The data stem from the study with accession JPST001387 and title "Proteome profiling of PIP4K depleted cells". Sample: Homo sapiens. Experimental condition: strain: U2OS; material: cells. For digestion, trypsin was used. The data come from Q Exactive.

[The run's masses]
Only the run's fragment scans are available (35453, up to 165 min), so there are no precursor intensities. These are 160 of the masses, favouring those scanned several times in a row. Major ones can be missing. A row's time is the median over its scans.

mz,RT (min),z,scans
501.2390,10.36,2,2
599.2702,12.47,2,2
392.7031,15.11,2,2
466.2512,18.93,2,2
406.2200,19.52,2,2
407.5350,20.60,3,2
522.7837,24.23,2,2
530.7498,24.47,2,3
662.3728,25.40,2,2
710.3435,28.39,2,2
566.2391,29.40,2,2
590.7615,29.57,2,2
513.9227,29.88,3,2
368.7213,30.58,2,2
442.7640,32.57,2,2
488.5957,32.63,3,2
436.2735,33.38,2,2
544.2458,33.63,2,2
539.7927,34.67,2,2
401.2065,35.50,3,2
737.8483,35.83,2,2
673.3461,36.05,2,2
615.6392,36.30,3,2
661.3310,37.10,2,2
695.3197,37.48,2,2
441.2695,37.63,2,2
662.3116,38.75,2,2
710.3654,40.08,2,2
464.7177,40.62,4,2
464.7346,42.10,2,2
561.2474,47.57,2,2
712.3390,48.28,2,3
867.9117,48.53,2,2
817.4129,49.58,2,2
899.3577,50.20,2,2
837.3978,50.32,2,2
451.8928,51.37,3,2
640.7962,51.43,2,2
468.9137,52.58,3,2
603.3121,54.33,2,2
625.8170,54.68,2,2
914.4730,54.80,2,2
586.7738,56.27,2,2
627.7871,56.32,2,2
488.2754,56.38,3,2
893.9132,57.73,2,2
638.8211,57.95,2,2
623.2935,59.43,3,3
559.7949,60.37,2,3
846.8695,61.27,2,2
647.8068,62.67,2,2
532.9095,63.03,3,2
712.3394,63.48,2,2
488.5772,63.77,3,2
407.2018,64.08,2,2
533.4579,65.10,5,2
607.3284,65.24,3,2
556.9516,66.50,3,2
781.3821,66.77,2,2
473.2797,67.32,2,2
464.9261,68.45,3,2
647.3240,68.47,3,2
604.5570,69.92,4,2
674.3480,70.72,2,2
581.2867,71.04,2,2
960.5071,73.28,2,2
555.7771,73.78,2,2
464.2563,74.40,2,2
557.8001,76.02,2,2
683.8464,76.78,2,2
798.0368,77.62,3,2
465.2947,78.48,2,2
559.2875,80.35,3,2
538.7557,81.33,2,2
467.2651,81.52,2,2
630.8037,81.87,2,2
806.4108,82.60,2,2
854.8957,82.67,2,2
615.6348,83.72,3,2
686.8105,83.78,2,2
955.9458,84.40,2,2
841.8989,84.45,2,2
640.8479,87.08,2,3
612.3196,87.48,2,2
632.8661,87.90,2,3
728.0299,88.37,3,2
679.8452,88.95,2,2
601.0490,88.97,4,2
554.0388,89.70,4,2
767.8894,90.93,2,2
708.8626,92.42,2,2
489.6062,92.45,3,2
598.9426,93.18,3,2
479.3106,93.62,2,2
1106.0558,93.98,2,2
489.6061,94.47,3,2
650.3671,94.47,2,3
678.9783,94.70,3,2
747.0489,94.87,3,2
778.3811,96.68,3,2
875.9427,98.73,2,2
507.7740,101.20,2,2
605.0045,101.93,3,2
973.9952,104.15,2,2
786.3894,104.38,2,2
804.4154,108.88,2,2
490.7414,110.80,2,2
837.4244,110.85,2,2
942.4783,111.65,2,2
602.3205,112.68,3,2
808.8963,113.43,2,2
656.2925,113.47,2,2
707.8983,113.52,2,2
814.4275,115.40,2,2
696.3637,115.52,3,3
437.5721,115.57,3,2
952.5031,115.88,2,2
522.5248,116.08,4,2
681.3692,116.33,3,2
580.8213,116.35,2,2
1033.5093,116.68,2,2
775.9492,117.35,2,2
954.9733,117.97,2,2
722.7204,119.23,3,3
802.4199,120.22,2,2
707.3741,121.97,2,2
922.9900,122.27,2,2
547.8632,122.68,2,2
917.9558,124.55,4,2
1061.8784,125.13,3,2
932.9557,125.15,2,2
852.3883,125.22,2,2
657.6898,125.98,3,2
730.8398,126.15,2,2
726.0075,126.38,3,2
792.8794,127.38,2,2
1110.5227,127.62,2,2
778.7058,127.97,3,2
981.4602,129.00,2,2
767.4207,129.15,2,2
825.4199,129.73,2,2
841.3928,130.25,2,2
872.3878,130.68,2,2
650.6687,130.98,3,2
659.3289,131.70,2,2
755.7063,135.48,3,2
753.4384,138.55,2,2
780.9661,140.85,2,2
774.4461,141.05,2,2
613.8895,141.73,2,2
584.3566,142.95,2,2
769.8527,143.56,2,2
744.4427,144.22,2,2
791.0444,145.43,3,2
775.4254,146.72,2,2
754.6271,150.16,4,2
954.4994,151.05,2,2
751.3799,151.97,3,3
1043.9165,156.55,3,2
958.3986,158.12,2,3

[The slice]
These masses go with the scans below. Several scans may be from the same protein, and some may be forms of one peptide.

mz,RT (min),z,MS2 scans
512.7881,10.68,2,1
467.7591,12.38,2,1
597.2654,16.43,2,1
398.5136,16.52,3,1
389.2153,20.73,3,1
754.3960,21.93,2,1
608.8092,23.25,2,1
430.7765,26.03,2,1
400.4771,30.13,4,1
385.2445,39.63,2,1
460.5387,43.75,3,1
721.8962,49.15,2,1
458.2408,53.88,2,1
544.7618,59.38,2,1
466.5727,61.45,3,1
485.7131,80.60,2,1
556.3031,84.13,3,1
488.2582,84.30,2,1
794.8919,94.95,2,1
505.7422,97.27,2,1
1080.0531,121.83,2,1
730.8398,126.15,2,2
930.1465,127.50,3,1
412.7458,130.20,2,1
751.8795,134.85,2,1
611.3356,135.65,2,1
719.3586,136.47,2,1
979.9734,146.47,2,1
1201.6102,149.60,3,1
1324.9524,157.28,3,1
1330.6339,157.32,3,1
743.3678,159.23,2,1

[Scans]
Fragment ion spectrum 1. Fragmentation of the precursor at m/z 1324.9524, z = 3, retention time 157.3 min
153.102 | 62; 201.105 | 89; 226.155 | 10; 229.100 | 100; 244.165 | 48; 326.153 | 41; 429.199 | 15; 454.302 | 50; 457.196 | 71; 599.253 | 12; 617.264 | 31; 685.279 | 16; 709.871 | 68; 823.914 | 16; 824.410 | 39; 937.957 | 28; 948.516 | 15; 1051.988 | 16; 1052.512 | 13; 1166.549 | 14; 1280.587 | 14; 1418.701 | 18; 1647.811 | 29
Likeliest peptide: GGSGGFTAPVGGPDGTVPMPMPMPMPMPSANTPFSYPLPK
Confidence in the match: 60%
Source protein: Isoform 2 of IST1 homolog (IST1, P53990-2) (or a close relative), if the peptide is right
Assigned peaks:
226.155,y2-H2O
244.165,y2
326.153,int PMP
454.302,y4
457.196,int PMPM
617.264,b8-H2O
709.871,y13(2+)
823.914,y15(2+)
937.957,y17(2+)
948.516,y8

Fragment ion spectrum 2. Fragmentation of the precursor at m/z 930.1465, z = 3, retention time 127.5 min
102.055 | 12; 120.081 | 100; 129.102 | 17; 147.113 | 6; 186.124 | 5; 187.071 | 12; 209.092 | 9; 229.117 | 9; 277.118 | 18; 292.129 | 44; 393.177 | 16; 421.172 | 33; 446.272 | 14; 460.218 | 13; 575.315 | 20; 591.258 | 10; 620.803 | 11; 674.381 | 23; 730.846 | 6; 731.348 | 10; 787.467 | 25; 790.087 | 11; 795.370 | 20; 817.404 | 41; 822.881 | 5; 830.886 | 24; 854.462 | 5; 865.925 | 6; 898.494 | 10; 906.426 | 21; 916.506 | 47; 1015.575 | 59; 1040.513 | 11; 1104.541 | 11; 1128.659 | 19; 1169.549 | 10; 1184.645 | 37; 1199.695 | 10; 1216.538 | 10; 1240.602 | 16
Likeliest peptide: SGFEPASLKEEVGEEAIVELVENGKK
Confidence in the match: 90%
Source protein: Myosin-9 (MYH9, P35579)
Assigned peaks:
102.055,immonium E
120.081,immonium F
129.102,y1-H2O
147.113,y1
186.124,int GK
187.071,int GE
229.117,int EV
277.118,int FE
292.129,b3
393.177,a4
421.172,b4
446.272,y4
575.315,y5
674.381,y6
730.846,b14(2+)
787.467,y7
795.370,b15(2+)
830.886,b16(2+)
898.494,y8-H2O
916.506,y8
1015.575,y9
1128.659,y10
1184.645,y22(2+)
1199.695,y11

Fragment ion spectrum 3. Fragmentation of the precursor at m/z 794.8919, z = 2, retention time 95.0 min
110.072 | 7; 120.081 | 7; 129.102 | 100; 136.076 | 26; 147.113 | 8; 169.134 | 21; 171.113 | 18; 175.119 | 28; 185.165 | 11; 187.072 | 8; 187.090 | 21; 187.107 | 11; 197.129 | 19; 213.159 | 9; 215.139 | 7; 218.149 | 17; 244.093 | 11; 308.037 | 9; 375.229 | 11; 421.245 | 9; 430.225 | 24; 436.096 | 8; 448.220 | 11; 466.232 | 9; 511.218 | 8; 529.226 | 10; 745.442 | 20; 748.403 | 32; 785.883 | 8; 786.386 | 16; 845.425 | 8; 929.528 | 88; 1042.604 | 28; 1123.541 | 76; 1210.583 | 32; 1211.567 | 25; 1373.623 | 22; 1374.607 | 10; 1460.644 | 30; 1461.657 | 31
Likeliest peptide: KSYSPYDMLESIR
Confidence in the match: 90%
Source protein: Annexin A2 (ANXA2, P07355) (or a close relative)
Assigned peaks:
136.076,immonium Y
175.119,y1
375.229,y3
448.220,b4-H2O
466.232,b4
511.218,int YSPY
748.403,y6
785.883,precursor-H2O(2+)
786.386,precursor-NH3(2+)
845.425,y7-H2O
1123.541,y9
1210.583,y10
1373.623,y11
1460.644,y12
1461.657,y12 isotope

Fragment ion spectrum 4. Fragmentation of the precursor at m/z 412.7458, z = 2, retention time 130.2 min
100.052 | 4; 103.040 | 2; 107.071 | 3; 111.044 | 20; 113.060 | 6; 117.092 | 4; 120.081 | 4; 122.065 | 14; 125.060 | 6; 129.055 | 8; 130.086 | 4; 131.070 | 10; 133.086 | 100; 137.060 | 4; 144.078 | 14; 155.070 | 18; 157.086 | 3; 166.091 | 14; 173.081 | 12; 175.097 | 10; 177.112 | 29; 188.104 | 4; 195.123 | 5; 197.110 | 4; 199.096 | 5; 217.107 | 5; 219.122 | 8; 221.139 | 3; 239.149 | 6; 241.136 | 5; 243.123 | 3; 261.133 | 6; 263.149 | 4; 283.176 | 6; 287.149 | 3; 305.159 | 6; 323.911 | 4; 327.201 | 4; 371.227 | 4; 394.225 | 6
Likeliest peptide: no confident match

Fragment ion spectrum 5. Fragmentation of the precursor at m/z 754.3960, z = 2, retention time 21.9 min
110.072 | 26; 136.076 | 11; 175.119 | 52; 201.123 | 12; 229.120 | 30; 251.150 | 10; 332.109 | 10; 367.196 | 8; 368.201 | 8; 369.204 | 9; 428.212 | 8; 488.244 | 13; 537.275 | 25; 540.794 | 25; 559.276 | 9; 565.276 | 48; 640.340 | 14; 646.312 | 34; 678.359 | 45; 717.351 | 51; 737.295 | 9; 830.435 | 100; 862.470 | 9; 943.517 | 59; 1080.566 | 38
Likeliest peptide: VEAQHILASAPTDR
Confidence in the match: 99%
Source protein: Pyrroline-5-carboxylate reductase 3 (PYCR3, Q53H96)
Assigned peaks:
110.072,immonium H
175.119,y1
201.123,a2
229.120,b2
251.150,int HI
428.212,b4
488.244,y4
537.275,a5
540.794,y10(2+)
559.276,y5
565.276,b5
640.340,y12(2+)
646.312,y6
678.359,b6
717.351,y7
830.435,y8
862.470,b8
943.517,y9
1080.566,y10

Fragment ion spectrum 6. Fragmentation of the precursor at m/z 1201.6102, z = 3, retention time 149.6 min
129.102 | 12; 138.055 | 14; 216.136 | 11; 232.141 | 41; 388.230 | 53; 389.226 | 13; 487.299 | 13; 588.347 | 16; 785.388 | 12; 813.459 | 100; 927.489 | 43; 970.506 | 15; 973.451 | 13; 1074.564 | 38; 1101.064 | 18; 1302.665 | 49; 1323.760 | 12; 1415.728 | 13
Likeliest peptide: LNSKPQDLTDAYGPPSNFLEIDIFNPQTVGVGR
Confidence in the match: 90%
Source protein: Sorting nexin-12 (SNX12, Q9UMY4)
Assigned peaks:
216.136,int SK
232.141,y2
388.230,y4
487.299,y5
588.347,y6
813.459,y8
927.489,y9
1074.564,y10
1302.665,y12

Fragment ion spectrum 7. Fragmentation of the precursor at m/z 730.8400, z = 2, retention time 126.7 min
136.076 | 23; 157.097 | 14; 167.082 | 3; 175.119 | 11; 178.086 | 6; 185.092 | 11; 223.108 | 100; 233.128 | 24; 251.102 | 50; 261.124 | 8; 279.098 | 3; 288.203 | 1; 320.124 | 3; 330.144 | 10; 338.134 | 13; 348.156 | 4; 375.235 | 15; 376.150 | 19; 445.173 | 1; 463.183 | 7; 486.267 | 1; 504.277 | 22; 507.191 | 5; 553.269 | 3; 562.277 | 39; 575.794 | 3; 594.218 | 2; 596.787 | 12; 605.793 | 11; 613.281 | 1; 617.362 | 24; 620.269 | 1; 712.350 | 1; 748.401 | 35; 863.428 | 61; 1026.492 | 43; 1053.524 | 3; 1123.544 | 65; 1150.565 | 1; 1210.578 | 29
Against scan 3, this peptide measures about 128.10 Da lighter. Recurring here: scan 3's y1, y3, y6, y9 and y10. Shifted by that mass: that scan's b4 to 338.134 (b3 here).
Likeliest peptide: SYSPYDMLESIR
Confidence in the match: 99%
Source protein: Annexin A2 (ANXA2, P07355) (or a close relative)
Assigned peaks:
136.076,immonium Y
157.097,int SP-CO
167.082,int SP-H2O
175.119,y1
185.092,int SP
223.108,a2
233.128,int PY-CO
251.102,b2
261.124,int PY
279.098,int YD
288.203,y2
320.124,b3-H2O
330.144,int YSP-H2O
338.134,b3
348.156,int YSP
375.235,y3
376.150,int PYD
463.183,int SPYD
486.267,y4-H2O
504.277,y4
507.191,int PYDM
553.269,y9-H2O(2+)
562.277,y9(2+)
596.787,y10-H2O(2+)
605.793,y10(2+)
617.362,y5
748.401,y6
863.428,y7
1026.492,y8
1123.544,y9
1210.578,y10

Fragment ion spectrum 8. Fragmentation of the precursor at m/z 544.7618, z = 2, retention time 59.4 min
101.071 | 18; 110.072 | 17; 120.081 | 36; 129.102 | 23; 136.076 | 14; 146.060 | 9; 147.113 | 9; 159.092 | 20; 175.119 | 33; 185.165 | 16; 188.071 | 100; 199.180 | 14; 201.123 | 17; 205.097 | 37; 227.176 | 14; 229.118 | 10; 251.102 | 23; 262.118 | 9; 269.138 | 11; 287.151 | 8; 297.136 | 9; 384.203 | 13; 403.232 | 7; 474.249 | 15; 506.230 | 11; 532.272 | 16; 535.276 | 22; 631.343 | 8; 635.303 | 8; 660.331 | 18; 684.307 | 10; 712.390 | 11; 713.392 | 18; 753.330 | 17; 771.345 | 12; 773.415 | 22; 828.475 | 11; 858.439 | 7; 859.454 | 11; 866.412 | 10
Likeliest peptide: VFHGNESLW
Confidence in the match: 99%
Source protein: Dehydrogenase/reductase SDR family member 2, mitochondrial (DHRS2, Q13268)
Assigned peaks:
110.072,immonium H
120.081,immonium F
159.092,immonium W
205.097,y1
384.203,b3
684.307,b6
753.330,b7-H2O
771.345,b7
866.412,b8-H2O

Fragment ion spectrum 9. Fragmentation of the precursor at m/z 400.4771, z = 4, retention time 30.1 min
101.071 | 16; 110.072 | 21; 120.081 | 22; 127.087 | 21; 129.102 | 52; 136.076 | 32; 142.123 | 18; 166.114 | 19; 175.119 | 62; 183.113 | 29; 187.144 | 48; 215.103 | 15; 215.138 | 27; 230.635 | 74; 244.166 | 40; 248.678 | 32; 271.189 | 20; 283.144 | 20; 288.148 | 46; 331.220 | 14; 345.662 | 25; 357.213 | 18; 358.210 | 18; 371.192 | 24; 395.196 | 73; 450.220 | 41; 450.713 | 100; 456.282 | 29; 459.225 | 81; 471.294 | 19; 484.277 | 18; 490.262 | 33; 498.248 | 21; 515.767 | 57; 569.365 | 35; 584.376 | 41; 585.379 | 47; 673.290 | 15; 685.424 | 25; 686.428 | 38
Likeliest peptide: LKDVLLQVDDERR
Confidence in the match: 99%
Source protein: Myosin-9 (MYH9, P35579)
Assigned peaks:
101.071,immonium Q
166.114,y2(2+)
175.119,y1
215.103,int DV
230.635,y3(2+)
288.148,y4(2+)
331.220,y2
345.662,y5(2+)
357.213,b3
395.196,y6(2+)
450.220,y7-H2O(2+)
450.713,y7-NH3(2+)
456.282,b4
459.225,y7(2+)
515.767,y8(2+)
569.365,b5
673.290,y5-NH3

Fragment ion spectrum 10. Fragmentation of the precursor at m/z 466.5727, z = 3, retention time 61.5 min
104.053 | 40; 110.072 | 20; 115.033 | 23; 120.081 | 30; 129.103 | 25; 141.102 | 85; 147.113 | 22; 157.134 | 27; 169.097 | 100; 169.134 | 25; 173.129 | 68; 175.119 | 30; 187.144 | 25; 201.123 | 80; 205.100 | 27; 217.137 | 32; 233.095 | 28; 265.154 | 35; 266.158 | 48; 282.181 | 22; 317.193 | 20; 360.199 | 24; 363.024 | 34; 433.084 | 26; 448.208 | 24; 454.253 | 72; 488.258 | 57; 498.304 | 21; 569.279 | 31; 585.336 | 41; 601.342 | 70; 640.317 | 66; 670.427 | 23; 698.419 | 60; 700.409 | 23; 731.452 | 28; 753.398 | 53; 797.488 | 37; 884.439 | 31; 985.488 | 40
Likeliest peptide: PAIMTMLADHAAR
Confidence in the match: 99%
Source protein: Exportin-1 (XPO1, O14980)
Assigned peaks:
104.053,immonium M
110.072,immonium H
141.102,a2
169.097,b2
175.119,y1
282.181,b3
317.193,y3
454.253,y4
569.279,y5
640.317,y6
753.398,y7
884.439,y8
985.488,y9

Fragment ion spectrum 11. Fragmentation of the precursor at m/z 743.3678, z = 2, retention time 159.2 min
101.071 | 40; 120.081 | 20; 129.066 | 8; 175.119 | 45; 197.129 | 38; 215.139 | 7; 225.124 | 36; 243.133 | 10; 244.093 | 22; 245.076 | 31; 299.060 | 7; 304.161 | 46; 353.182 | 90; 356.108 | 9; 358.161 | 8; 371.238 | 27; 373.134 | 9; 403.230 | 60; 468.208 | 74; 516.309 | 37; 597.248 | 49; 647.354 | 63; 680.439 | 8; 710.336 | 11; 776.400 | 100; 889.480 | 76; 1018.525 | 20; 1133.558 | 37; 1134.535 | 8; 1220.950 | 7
Likeliest peptide: [-17.0265]-QLQDELEMLVER
Confidence in the match: 99%
Source protein: 26S proteasome non-ATPase regulatory subunit 2 (PSMD2, Q13200)
Assigned peaks:
101.071,immonium Q
175.119,y1
197.129,a2
215.139,int EL-CO
225.124,b2
243.133,int EL
244.093,int QD
245.076,int DE
304.161,y2
353.182,b3
358.161,int DEL
373.134,int QDE
403.230,y3
468.208,b4
516.309,y4
597.248,b5
647.354,y5
710.336,b6
776.400,y6
889.480,y7
1018.525,y8
1133.558,y9

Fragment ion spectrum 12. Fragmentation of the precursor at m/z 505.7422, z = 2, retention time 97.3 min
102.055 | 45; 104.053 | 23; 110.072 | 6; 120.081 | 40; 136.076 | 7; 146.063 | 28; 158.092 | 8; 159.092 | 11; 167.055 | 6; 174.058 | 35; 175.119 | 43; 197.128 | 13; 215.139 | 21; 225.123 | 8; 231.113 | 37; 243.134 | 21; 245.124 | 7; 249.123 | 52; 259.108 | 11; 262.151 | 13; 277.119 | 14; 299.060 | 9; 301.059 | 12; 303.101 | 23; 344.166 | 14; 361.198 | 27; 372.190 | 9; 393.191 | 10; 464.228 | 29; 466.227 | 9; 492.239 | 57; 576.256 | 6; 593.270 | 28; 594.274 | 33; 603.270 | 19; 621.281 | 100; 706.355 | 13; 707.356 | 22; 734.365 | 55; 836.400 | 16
Likeliest peptide: EFIEMWR
Confidence in the match: 99%
Source protein: tRNA methyltransferase 10 homolog C (TRMT10C, Q7L0Y3)
Assigned peaks:
102.055,a1
104.053,immonium M
120.081,immonium F
158.092,y1-NH3
159.092,immonium W
175.119,y1
215.139,int IE-CO
225.123,int IE-H2O
243.134,int IE
249.123,a2
259.108,b2-H2O
277.119,b2
361.198,y2
372.190,b3-H2O
492.239,y3
603.270,y4-H2O
621.281,y4
734.365,y5

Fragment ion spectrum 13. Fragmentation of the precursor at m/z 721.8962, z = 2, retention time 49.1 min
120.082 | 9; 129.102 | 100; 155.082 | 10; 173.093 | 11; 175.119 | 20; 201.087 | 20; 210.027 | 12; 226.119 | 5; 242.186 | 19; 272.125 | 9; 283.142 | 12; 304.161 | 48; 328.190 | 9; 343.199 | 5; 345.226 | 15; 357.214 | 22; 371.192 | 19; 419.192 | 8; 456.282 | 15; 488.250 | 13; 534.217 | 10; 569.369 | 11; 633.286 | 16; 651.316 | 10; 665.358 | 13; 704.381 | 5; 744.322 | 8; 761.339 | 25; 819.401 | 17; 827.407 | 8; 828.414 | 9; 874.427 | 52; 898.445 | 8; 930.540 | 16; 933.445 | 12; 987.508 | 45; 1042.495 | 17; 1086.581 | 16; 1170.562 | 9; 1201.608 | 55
Compared with scan 9, the neutral mass is about 156.10 Da lighter. Recurring here: that scan's b3, b4, b5 and y1.
Likeliest peptide: LKDVLLQVDDER
Confidence in the match: 99%
Source protein: Myosin-9 (MYH9, P35579)
Assigned peaks:
175.119,y1
242.186,b2
304.161,y2
328.190,int DVL
343.199,int KDV
357.214,b3
419.192,y3
456.282,b4
534.217,y4
569.369,b5
633.286,y5
665.358,y11(2+)
744.322,y6-NH3
761.339,y6
874.427,y7
987.508,y8
1086.581,y9
1201.608,y10

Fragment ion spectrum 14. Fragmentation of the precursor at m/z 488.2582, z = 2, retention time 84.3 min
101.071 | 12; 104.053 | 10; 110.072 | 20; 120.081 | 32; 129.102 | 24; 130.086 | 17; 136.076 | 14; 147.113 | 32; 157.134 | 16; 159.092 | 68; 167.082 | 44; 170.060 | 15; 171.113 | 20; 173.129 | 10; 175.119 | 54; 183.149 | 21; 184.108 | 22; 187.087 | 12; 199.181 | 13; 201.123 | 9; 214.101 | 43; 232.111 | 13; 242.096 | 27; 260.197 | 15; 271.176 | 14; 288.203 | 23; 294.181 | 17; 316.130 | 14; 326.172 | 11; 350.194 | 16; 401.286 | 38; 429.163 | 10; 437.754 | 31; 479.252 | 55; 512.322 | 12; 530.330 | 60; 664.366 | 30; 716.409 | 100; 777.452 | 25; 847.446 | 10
Likeliest peptide: QMWEILR
Confidence in the match: 99%
Source protein: Pumilio homolog 3 (PUM3, Q15397)
Assigned peaks:
101.071,a1
104.053,immonium M
159.092,immonium W
175.119,y1
232.111,a2
242.096,b2-H2O
271.176,y2-NH3
288.203,y2
316.130,int WE
350.194,y5-NH3(2+)
401.286,y3
429.163,b3-NH3
479.252,precursor-H2O(2+)
512.322,y4-H2O
530.330,y4
716.409,y5
847.446,y6

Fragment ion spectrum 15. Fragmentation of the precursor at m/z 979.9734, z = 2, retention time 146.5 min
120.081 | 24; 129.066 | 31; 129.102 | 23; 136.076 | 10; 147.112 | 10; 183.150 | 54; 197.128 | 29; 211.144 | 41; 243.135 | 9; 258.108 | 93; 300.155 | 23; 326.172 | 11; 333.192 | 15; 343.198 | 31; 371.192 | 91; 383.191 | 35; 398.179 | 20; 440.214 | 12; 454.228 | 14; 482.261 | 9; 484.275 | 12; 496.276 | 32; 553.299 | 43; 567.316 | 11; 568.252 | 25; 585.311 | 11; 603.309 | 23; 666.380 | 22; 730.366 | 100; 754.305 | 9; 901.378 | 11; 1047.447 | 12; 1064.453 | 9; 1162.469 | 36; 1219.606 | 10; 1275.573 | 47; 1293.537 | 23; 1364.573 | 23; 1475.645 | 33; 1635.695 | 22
Likeliest peptide: AGEIITVLDDSDPNWWK
Confidence in the match: 90%
Source protein: Signal transducing adapter molecule 1 (STAM, Q92783)
Assigned peaks:
129.066,b2
129.102,y1-H2O
147.112,y1
243.135,int EI
258.108,b3
300.155,int GEI
333.192,y2
343.198,a4
371.192,b4
398.179,int PNW
484.275,b5
567.316,b6-H2O
666.380,b7-H2O
730.366,y5
1047.447,y8
1162.469,y9
1275.573,y10

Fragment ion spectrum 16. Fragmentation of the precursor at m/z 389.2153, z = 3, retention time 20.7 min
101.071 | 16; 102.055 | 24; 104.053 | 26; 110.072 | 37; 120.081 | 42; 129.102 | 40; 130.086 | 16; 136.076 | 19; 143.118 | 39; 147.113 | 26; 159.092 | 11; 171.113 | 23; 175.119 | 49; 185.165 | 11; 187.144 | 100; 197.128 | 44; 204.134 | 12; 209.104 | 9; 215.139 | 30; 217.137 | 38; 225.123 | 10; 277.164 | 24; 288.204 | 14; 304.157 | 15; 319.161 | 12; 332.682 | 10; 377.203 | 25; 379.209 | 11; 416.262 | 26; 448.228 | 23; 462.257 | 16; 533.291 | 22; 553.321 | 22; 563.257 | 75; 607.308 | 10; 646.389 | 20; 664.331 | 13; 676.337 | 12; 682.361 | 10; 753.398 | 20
Likeliest peptide: ELGLAEHQLR
Confidence in the match: 99%
Source protein: Integrator complex subunit 11 (INTS11, Q5TA45)
Assigned peaks:
101.071,immonium Q
102.055,a1
110.072,immonium H
175.119,y1
215.139,a2
225.123,b2-H2O
277.164,y4(2+)
288.204,y2
332.682,y5-H2O(2+)
377.203,y6(2+)
379.209,int HQL
416.262,y3
462.257,y8(2+)
553.321,y4
682.361,y5
753.398,y6

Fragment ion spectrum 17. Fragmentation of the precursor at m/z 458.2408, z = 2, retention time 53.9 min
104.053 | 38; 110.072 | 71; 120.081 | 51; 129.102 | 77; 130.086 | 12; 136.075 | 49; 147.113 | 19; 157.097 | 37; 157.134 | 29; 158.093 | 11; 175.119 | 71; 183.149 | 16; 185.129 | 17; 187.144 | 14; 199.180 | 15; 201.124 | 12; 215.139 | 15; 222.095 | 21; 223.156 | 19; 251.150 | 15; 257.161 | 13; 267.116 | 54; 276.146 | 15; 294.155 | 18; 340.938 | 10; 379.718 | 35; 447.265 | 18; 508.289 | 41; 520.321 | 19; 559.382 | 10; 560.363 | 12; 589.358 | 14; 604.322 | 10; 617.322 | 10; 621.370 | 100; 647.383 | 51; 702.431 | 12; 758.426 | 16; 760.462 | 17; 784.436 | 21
Likeliest peptide: MYTFVVR
Confidence in the match: 99%
Source protein: Tubulin--tyrosine ligase (TTL, Q8NG68)
Assigned peaks:
104.053,immonium M
120.081,immonium F
136.075,immonium Y
158.093,y1-NH3
175.119,y1
257.161,y2-NH3
267.116,a2
520.321,y4
621.370,y5
784.436,y6

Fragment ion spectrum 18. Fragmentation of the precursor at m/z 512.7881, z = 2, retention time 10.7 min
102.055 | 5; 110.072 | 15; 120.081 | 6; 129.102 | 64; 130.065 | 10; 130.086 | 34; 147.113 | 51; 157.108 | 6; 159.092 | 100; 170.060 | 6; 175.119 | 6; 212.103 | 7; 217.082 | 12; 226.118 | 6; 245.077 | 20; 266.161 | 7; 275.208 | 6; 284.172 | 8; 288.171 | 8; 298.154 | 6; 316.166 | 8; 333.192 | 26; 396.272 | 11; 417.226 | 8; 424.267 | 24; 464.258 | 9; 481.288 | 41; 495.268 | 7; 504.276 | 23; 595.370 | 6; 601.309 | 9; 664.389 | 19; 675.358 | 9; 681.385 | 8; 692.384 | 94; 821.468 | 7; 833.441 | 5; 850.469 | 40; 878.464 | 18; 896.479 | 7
Likeliest peptide: RGPLGPNWK
Confidence in the match: 99%
Source protein: Phosphatidylinositol transfer protein beta isoform (PITPNB, P48739) (or a close relative)
Assigned peaks:
129.102,y1-H2O
130.086,y1-NH3
147.113,y1
159.092,immonium W
212.103,int PN
316.166,y2-NH3
333.192,y2
396.272,a4
424.267,b4
464.258,b5-NH3
481.288,b5
504.276,precursor-NH3(2+)
601.309,y5
664.389,a7
675.358,b7-NH3
692.384,b7
850.469,a8
878.464,b8

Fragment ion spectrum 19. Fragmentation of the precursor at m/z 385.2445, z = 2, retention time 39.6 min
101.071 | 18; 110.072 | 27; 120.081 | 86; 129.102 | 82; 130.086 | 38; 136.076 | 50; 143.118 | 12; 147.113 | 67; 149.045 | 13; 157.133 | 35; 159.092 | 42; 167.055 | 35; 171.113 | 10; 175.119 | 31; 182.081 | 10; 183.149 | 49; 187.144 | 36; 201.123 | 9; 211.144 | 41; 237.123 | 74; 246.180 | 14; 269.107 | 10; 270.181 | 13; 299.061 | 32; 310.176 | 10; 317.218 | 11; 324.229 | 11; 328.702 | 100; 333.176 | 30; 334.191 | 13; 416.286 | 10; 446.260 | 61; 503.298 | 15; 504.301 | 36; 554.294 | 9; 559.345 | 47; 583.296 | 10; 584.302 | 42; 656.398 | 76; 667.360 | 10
Likeliest peptide: LPILGEK
Confidence in the match: 80%
Runners-up: LPLLGEK (10%); IPLIGEK (10%)
Leucine and isoleucine cannot be told apart here.
Source protein: Acetyl-CoA carboxylase 2 (ACACB, O00763) (or a close relative)
Assigned peaks (top candidate):
129.102,y1-H2O
130.086,y1-NH3
147.113,y1
183.149,a2
211.144,b2
324.229,b3
328.702,y6(2+)
333.176,y3
446.260,y4
559.345,y5
656.398,y6

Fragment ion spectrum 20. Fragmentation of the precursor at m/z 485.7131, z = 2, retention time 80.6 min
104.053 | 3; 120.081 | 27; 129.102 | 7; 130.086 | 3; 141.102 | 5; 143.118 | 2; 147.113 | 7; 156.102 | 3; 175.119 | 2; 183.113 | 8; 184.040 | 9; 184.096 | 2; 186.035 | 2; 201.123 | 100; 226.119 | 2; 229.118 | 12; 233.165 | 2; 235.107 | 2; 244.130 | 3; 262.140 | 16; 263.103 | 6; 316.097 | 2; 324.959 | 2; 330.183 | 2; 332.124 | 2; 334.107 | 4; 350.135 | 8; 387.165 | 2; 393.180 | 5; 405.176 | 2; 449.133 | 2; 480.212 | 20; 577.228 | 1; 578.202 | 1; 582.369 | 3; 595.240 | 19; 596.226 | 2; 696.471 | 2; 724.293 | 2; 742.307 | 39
Likeliest peptide: DLFDSMDK
Confidence in the match: 99%
Source protein: Ubiquitin carboxyl-terminal hydrolase 14 (USP14, P54578)
Assigned peaks:
104.053,immonium M
120.081,immonium F
129.102,y1-H2O
130.086,y1-NH3
147.113,y1
201.123,a2
229.118,b2
235.107,int FD-CO
244.130,y2-H2O
262.140,y2
263.103,int FD
316.097,int DSM-H2O
332.124,int FDS-H2O
334.107,int DSM
350.135,int FDS
393.180,y3
449.133,int DSMD
480.212,y4
577.228,y5-H2O
595.240,y5
724.293,y6-H2O
742.307,y6

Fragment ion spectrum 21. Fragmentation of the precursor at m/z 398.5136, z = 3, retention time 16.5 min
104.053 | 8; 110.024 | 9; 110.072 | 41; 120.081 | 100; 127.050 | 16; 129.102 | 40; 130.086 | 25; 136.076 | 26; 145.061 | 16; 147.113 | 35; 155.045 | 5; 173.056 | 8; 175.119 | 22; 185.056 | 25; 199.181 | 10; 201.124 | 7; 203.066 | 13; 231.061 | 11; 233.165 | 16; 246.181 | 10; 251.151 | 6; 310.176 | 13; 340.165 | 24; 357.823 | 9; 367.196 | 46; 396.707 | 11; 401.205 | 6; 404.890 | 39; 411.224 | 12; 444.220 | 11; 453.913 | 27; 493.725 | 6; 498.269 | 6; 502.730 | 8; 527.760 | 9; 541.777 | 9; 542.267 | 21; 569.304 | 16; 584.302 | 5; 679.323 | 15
Likeliest peptide: DGNDLHMTYK
Confidence in the match: 99%
Source protein: DnaJ homolog subfamily A member 2 (DNAJA2, O60884)
Assigned peaks:
104.053,immonium M
110.072,immonium H
129.102,y1-H2O
130.086,y1-NH3
136.076,immonium Y
145.061,a2
147.113,y1
155.045,b2-H2O
173.056,b2
310.176,y2
340.165,y5(2+)
396.707,y6(2+)
411.224,y3
502.730,y8-NH3(2+)
542.267,y4
679.323,y5

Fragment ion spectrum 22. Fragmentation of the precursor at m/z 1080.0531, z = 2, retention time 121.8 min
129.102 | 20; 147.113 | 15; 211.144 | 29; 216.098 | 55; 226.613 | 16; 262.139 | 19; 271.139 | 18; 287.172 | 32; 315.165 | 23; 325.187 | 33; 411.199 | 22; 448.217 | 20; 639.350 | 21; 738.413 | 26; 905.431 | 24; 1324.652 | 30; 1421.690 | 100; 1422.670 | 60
Likeliest peptide: SAGVNPLVGSTLGTSEQIWDK
Confidence in the match: 90%
Source protein: Dehydrogenase/reductase SDR family member 2, mitochondrial (DHRS2, Q13268)
Assigned peaks:
129.102,y1-H2O
147.113,y1
211.144,int PL
216.098,b3
262.139,y2
271.139,int GVN
287.172,a4
315.165,b4
325.187,int NPL
411.199,b5-H2O
448.217,y3
639.350,b7
738.413,b8
905.431,y7
1324.652,b15-NH3
1421.690,y13

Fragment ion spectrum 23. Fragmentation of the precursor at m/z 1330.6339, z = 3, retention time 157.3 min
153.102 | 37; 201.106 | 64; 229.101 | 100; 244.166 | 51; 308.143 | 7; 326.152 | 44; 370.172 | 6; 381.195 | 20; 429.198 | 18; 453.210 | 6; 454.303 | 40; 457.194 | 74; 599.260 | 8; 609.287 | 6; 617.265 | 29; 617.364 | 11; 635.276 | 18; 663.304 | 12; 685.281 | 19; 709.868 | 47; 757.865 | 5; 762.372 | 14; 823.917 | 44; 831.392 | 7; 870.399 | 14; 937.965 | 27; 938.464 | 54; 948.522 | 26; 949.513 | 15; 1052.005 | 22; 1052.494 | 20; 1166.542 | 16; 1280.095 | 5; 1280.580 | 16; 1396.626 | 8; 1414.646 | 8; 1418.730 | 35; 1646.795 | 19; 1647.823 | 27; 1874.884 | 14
Likeliest peptide: GGSGGFTAPVGGPDGTVPM[+15.9949]PMPMPMPMPSANTPFSYPLPK at M+1
Confidence in the match: 45%
Runners-up: GGSGGFTAPVGGPDGTVPMPM[+15.9949]PMPMPMPSANTPFSYPLPK at M+1 (40%)
The doubt is over which residue is modified.
Source protein: Isoform 2 of IST1 homolog (IST1, P53990-2) (or a close relative)
Assigned peaks (top candidate):
201.106,int PM-CO
229.101,int PM
244.166,y2
326.152,int PMP
370.172,int PSAN
454.303,y4
457.194,int PMPM
617.265,b8-H2O
617.364,y5
635.276,b8
685.281,int PMPMPM
709.868,y13(2+)
823.917,y15(2+)
831.392,b10
870.399,b11-H2O
937.965,y17(2+)
938.464,y17(2+) isotope
948.522,y8
1052.005,y19(2+)
1396.626,b17-H2O
1414.646,b17
1418.730,y13
1646.795,y15
1874.884,y17

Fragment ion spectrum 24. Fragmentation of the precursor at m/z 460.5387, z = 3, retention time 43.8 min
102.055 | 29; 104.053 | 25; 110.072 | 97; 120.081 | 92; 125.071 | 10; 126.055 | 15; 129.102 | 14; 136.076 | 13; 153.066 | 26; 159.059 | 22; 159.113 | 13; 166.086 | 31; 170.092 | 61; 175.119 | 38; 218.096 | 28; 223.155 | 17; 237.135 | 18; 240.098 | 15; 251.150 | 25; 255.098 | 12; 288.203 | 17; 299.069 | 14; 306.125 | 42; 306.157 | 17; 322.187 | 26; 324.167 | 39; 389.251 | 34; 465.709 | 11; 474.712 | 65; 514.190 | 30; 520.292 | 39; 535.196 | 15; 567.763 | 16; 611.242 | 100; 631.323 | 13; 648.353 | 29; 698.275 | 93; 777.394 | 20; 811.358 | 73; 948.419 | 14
Likeliest peptide: unidentified

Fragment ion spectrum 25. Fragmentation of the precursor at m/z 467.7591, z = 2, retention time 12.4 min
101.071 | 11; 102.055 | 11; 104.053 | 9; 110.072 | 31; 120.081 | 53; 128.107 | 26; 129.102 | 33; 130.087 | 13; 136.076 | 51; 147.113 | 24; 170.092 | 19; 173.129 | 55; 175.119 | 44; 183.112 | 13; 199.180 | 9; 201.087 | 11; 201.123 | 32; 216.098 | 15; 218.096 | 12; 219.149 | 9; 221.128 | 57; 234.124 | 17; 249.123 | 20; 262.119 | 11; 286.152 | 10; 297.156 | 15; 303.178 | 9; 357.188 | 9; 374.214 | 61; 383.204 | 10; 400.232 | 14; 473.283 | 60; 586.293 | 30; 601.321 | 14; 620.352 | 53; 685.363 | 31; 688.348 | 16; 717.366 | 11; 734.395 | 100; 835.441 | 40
Likeliest peptide: VTNFVAQR
Confidence in the match: 99%
Source protein: TGF-beta-activated kinase 1 and MAP3K7-binding protein 1 (TAB1, Q15750)
Assigned peaks:
101.071,immonium Q
120.081,immonium F
173.129,a2
175.119,y1
183.112,b2-H2O
201.123,b2
216.098,int TN
234.124,int NF-CO
262.119,int NF
286.152,y2-NH3
297.156,b3-H2O
303.178,y2
357.188,y3-NH3
374.214,y3
473.283,y4
620.352,y5
717.366,y6-NH3
734.395,y6
835.441,y7

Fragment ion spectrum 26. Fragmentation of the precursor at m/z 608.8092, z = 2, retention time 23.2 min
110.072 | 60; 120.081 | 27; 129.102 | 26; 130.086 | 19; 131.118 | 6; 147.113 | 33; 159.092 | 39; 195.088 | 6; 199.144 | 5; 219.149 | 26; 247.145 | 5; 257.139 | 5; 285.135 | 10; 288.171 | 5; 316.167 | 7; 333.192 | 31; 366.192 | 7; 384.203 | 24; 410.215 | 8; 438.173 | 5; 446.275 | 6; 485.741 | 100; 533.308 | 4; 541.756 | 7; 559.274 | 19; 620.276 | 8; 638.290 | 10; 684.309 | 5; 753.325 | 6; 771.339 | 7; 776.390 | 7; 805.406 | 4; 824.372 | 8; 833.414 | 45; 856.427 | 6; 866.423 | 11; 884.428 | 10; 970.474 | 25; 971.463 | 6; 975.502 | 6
Compared with scan 8, the neutral mass is about 128.09 Da heavier. The peaks in common include that scan's b3, b6 and b7. Moved by the same mass: that scan's y1 to 333.192 (y2 here).
Likeliest peptide: VFHGNESLWK
Confidence in the match: 99%
Source protein: Dehydrogenase/reductase SDR family member 2, mitochondrial (DHRS2, Q13268)
Assigned peaks:
110.072,immonium H
120.081,immonium F
129.102,y1-H2O
130.086,y1-NH3
147.113,y1
159.092,immonium W
195.088,int HG
219.149,a2
247.145,b2
257.139,int FH-CO
285.135,int FH
316.167,y2-NH3
333.192,y2
366.192,b3-H2O
384.203,b3
438.173,int HGNE
446.275,y3
485.741,y8(2+)
533.308,y4
559.274,y9(2+)
684.309,b6
753.325,b7-H2O
771.339,b7
776.390,y6
833.414,y7
856.427,a8
866.423,b8-H2O
884.428,b8
970.474,y8

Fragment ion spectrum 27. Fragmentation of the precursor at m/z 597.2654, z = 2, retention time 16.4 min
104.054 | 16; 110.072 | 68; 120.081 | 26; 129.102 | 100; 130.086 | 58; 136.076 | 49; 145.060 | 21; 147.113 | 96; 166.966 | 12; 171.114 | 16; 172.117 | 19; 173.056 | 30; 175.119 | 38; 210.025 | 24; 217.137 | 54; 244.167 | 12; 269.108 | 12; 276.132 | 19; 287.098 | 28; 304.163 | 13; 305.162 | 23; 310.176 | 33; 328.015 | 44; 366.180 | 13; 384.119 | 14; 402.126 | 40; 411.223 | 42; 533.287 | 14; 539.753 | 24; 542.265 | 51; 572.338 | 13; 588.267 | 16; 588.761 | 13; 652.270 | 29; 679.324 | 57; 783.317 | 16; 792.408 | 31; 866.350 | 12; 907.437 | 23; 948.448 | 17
The same neutral mass as scan 21, in a different charge state and at about the same time. Shared peaks include that scan's b2, y1, y2, y3, y4 and y5.
Likeliest peptide: DGNDLHMTYK
Confidence in the match: 99%
Source protein: DnaJ homolog subfamily A member 2 (DNAJA2, O60884)
Assigned peaks:
104.054,immonium M
110.072,immonium H
129.102,y1-H2O
130.086,y1-NH3
136.076,immonium Y
145.060,a2
147.113,y1
173.056,b2
269.108,int HM
287.098,b3
310.176,y2
366.180,int DLH
384.119,b4-H2O
402.126,b4
411.223,y3
539.753,y9(2+)
542.265,y4
588.267,precursor-H2O(2+)
652.270,b6
679.324,y5
783.317,b7
792.408,y6
866.350,b8-H2O
907.437,y7

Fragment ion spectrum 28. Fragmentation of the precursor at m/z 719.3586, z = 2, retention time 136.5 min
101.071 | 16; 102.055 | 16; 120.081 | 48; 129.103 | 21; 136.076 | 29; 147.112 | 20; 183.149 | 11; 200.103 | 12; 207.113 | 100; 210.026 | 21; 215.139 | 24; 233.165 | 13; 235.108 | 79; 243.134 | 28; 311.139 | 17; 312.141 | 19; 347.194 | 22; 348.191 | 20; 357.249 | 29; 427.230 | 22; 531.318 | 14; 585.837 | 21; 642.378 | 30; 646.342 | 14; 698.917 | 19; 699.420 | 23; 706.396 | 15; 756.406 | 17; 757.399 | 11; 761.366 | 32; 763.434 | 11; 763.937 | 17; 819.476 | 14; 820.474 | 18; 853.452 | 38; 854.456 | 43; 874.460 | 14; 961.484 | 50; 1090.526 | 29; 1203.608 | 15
Likeliest peptide: SFLESIDDALAEK
Confidence in the match: 99%
Source protein: TGF-beta-activated kinase 1 and MAP3K7-binding protein 1 (TAB1, Q15750)
Assigned peaks:
102.055,immonium E
120.081,immonium F
129.103,y1-H2O
147.112,y1
207.113,a2
215.139,int LE-CO
235.108,b2
243.134,int LE
347.194,y3
348.191,b3
531.318,y5
646.342,y6
761.366,y7
874.460,y8
961.484,y9
1090.526,y10
1203.608,y11

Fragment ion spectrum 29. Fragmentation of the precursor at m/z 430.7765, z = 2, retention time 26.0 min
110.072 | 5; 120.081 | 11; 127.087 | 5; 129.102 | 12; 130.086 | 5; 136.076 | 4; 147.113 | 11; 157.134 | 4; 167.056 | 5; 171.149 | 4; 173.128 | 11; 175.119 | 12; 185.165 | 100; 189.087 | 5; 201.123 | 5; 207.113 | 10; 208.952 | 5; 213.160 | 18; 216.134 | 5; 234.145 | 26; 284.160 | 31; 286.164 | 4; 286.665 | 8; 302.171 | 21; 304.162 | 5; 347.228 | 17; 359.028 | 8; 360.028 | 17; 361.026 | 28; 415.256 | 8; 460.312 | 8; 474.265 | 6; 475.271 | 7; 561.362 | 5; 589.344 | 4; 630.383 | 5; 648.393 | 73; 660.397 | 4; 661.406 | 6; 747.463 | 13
Likeliest peptide: LVSTLISK
Confidence in the match: 99%
Source protein: Importin-9 (IPO9, Q96P70)
Assigned peaks:
129.102,y1-H2O
130.086,y1-NH3
147.113,y1
173.128,int IS-CO
185.165,a2
189.087,int ST
201.123,int IS
213.160,b2
216.134,y2-H2O
234.145,y2
284.160,int STL-H2O
302.171,int STL
347.228,y3
415.256,int STLI
460.312,y4
561.362,y5
630.383,y6-H2O
648.393,y6
747.463,y7

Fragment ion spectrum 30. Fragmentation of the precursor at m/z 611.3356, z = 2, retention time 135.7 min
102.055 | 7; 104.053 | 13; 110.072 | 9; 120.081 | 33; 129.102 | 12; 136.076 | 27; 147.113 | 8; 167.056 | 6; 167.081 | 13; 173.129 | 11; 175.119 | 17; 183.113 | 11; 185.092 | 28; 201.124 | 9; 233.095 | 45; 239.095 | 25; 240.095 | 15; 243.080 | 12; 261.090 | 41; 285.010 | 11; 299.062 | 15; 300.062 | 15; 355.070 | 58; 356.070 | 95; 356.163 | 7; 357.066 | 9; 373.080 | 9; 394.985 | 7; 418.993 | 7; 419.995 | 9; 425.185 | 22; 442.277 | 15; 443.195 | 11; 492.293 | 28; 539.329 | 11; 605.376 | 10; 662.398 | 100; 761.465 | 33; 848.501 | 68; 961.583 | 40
Likeliest peptide: EMLSVGLGFLR
Confidence in the match: 99%
Source protein: Protein LYRIC (MTDH, Q86UE4)
Assigned peaks:
102.055,a1
104.053,immonium M
120.081,immonium F
173.129,int LS-CO
175.119,y1
183.113,int LS-H2O
201.124,int LS
233.095,a2
243.080,b2-H2O
261.090,b2
356.163,b3-H2O
443.195,b4-H2O
492.293,y4
605.376,y5
662.398,y6
761.465,y7
848.501,y8
961.583,y9

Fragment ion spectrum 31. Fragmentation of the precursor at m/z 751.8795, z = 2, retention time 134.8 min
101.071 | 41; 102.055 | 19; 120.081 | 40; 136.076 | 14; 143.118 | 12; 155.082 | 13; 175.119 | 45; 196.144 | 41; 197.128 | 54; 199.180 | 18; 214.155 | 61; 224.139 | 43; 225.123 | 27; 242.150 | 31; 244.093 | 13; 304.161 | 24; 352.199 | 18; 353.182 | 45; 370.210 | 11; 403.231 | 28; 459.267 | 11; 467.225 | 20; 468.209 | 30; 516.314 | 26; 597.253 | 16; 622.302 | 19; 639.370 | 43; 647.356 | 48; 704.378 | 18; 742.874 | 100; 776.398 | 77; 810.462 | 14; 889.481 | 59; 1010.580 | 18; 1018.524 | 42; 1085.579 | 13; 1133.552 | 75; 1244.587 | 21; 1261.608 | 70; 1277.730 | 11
Relative to scan 11, the neutral mass is about 17.02 Da heavier. Shared peaks include that scan's y2, y3, y4, y5, y6, y7, y8 and y9. Moved by the same mass: that scan's b2 to 242.150, b3 to 370.210.
Likeliest peptide: QLQDELEMLVER
Confidence in the match: 99%
Source protein: 26S proteasome non-ATPase regulatory subunit 2 (PSMD2, Q13200)
Assigned peaks:
101.071,a1
102.055,immonium E
175.119,y1
214.155,a2
224.139,b2-H2O
225.123,b2-NH3
242.150,b2
244.093,int QD
304.161,y2
352.199,b3-H2O
353.182,b3-NH3
370.210,b3
403.231,y3
467.225,b4-H2O
468.209,b4-NH3
516.314,y4
597.253,b5-NH3
622.302,y10-H2O(2+)
647.356,y5
742.874,precursor-H2O(2+)
776.398,y6
889.481,y7
1018.524,y8
1133.552,y9
1244.587,y10-NH3
1261.608,y10

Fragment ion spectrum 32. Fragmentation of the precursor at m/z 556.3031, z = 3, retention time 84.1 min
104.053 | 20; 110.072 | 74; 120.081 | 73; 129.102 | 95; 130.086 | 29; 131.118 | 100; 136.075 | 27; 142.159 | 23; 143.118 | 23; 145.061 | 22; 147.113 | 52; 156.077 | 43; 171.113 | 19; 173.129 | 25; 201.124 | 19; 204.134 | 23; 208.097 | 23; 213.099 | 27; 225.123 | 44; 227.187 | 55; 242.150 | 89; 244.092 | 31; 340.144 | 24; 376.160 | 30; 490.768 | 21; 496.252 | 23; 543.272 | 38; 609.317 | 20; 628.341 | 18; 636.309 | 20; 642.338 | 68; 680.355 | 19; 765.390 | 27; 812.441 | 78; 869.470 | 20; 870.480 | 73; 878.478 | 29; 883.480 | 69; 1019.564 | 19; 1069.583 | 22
Likeliest peptide: LQGEGLSVAGIVCHVGK
Confidence in the match: 99%
Source protein: Dehydrogenase/reductase SDR family member 2, mitochondrial (DHRS2, Q13268)
Assigned peaks:
110.072,immonium H
129.102,y1-H2O
130.086,y1-NH3
147.113,y1
204.134,y2
225.123,b2-NH3
242.150,b2
244.092,int GEG
340.144,int VCH
543.272,y5
642.338,y6
812.441,y8
883.480,y9
1069.583,y11

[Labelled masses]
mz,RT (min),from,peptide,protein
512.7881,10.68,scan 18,RGPLGPNWK,PITPNB (or a close relative)
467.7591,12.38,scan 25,VTNFVAQR,TAB1
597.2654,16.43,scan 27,DGNDLHMTYK,DNAJA2
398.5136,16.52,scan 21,DGNDLHMTYK,DNAJA2
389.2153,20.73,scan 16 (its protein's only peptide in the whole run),ELGLAEHQLR,INTS11 (rests on one peptide)
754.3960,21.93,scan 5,VEAQHILASAPTDR,PYCR3
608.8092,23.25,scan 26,VFHGNESLWK,DHRS2
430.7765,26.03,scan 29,LVSTLISK,IPO9
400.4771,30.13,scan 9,LKDVLLQVDDERR,MYH9
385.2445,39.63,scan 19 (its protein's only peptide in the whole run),LPILGEK (I or L uncertain),ACACB (or a close relative) (rests on one peptide)
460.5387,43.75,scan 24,unknown,-
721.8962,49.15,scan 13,LKDVLLQVDDER,MYH9
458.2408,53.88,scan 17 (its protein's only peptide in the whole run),MYTFVVR,TTL (rests on one peptide)
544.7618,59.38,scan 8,VFHGNESLW,DHRS2
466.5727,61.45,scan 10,PAIMTMLADHAAR,XPO1
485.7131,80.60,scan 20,DLFDSMDK,USP14
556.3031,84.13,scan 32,LQGEGLSVAGIVCHVGK,DHRS2
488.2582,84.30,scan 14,QMWEILR,PUM3
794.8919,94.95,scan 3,KSYSPYDMLESIR,ANXA2 (or a close relative)
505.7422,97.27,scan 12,EFIEMWR,TRMT10C
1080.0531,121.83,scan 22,SAGVNPLVGSTLGTSEQIWDK,DHRS2
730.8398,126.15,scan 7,SYSPYDMLESIR,ANXA2 (or a close relative)
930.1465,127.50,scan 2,SGFEPASLKEEVGEEAIVELVENGKK,MYH9
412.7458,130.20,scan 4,unknown,-
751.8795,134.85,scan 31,QLQDELEMLVER,PSMD2
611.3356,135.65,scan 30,EMLSVGLGFLR,MTDH
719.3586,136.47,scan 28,SFLESIDDALAEK,TAB1
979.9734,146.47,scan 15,AGEIITVLDDSDPNWWK,STAM
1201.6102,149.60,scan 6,LNSKPQDLTDAYGPPSNFLEIDIFNPQTVGVGR,SNX12
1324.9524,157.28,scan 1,GGSGGFTAPVGGPDGTVPMPMPMPMPMPSANTPFSYPLPK (uncertain),"IST1 (or a close relative), if the peptide is right"
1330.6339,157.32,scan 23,GGSGGFTAPVGGPDGTVPM[+15.9949]PMPMPMPMPSANTPFSYPLPK at M+1 (site uncertain),IST1 (or a close relative)
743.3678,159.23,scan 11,[-17.0265]-QLQDELEMLVER,PSMD2

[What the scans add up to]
- Scans 2, 9 and 13: 3 peptides of Myosin-9 (MYH9, P35579). These scans cover residues 39-64 and 1844-1856 of its 1960 residues.
- Scans 3 and 7: 2 peptides of Annexin A2 (ANXA2, P07355). These scans cover residues 233-245 of its 339 residues. Each could also come from a close relative.
- Scans 8, 22, 26 and 32: 4 peptides of Dehydrogenase/reductase SDR family member 2, mitochondrial (DHRS2, Q13268). These scans cover residues 80-96, 120-140 and 225-234 of its 280 residues.
- Scans 25 and 28: 2 peptides of TGF-beta-activated kinase 1 and MAP3K7-binding protein 1 (TAB1, Q15750). These scans cover residues 76-83 and 116-128 of its 504 residues.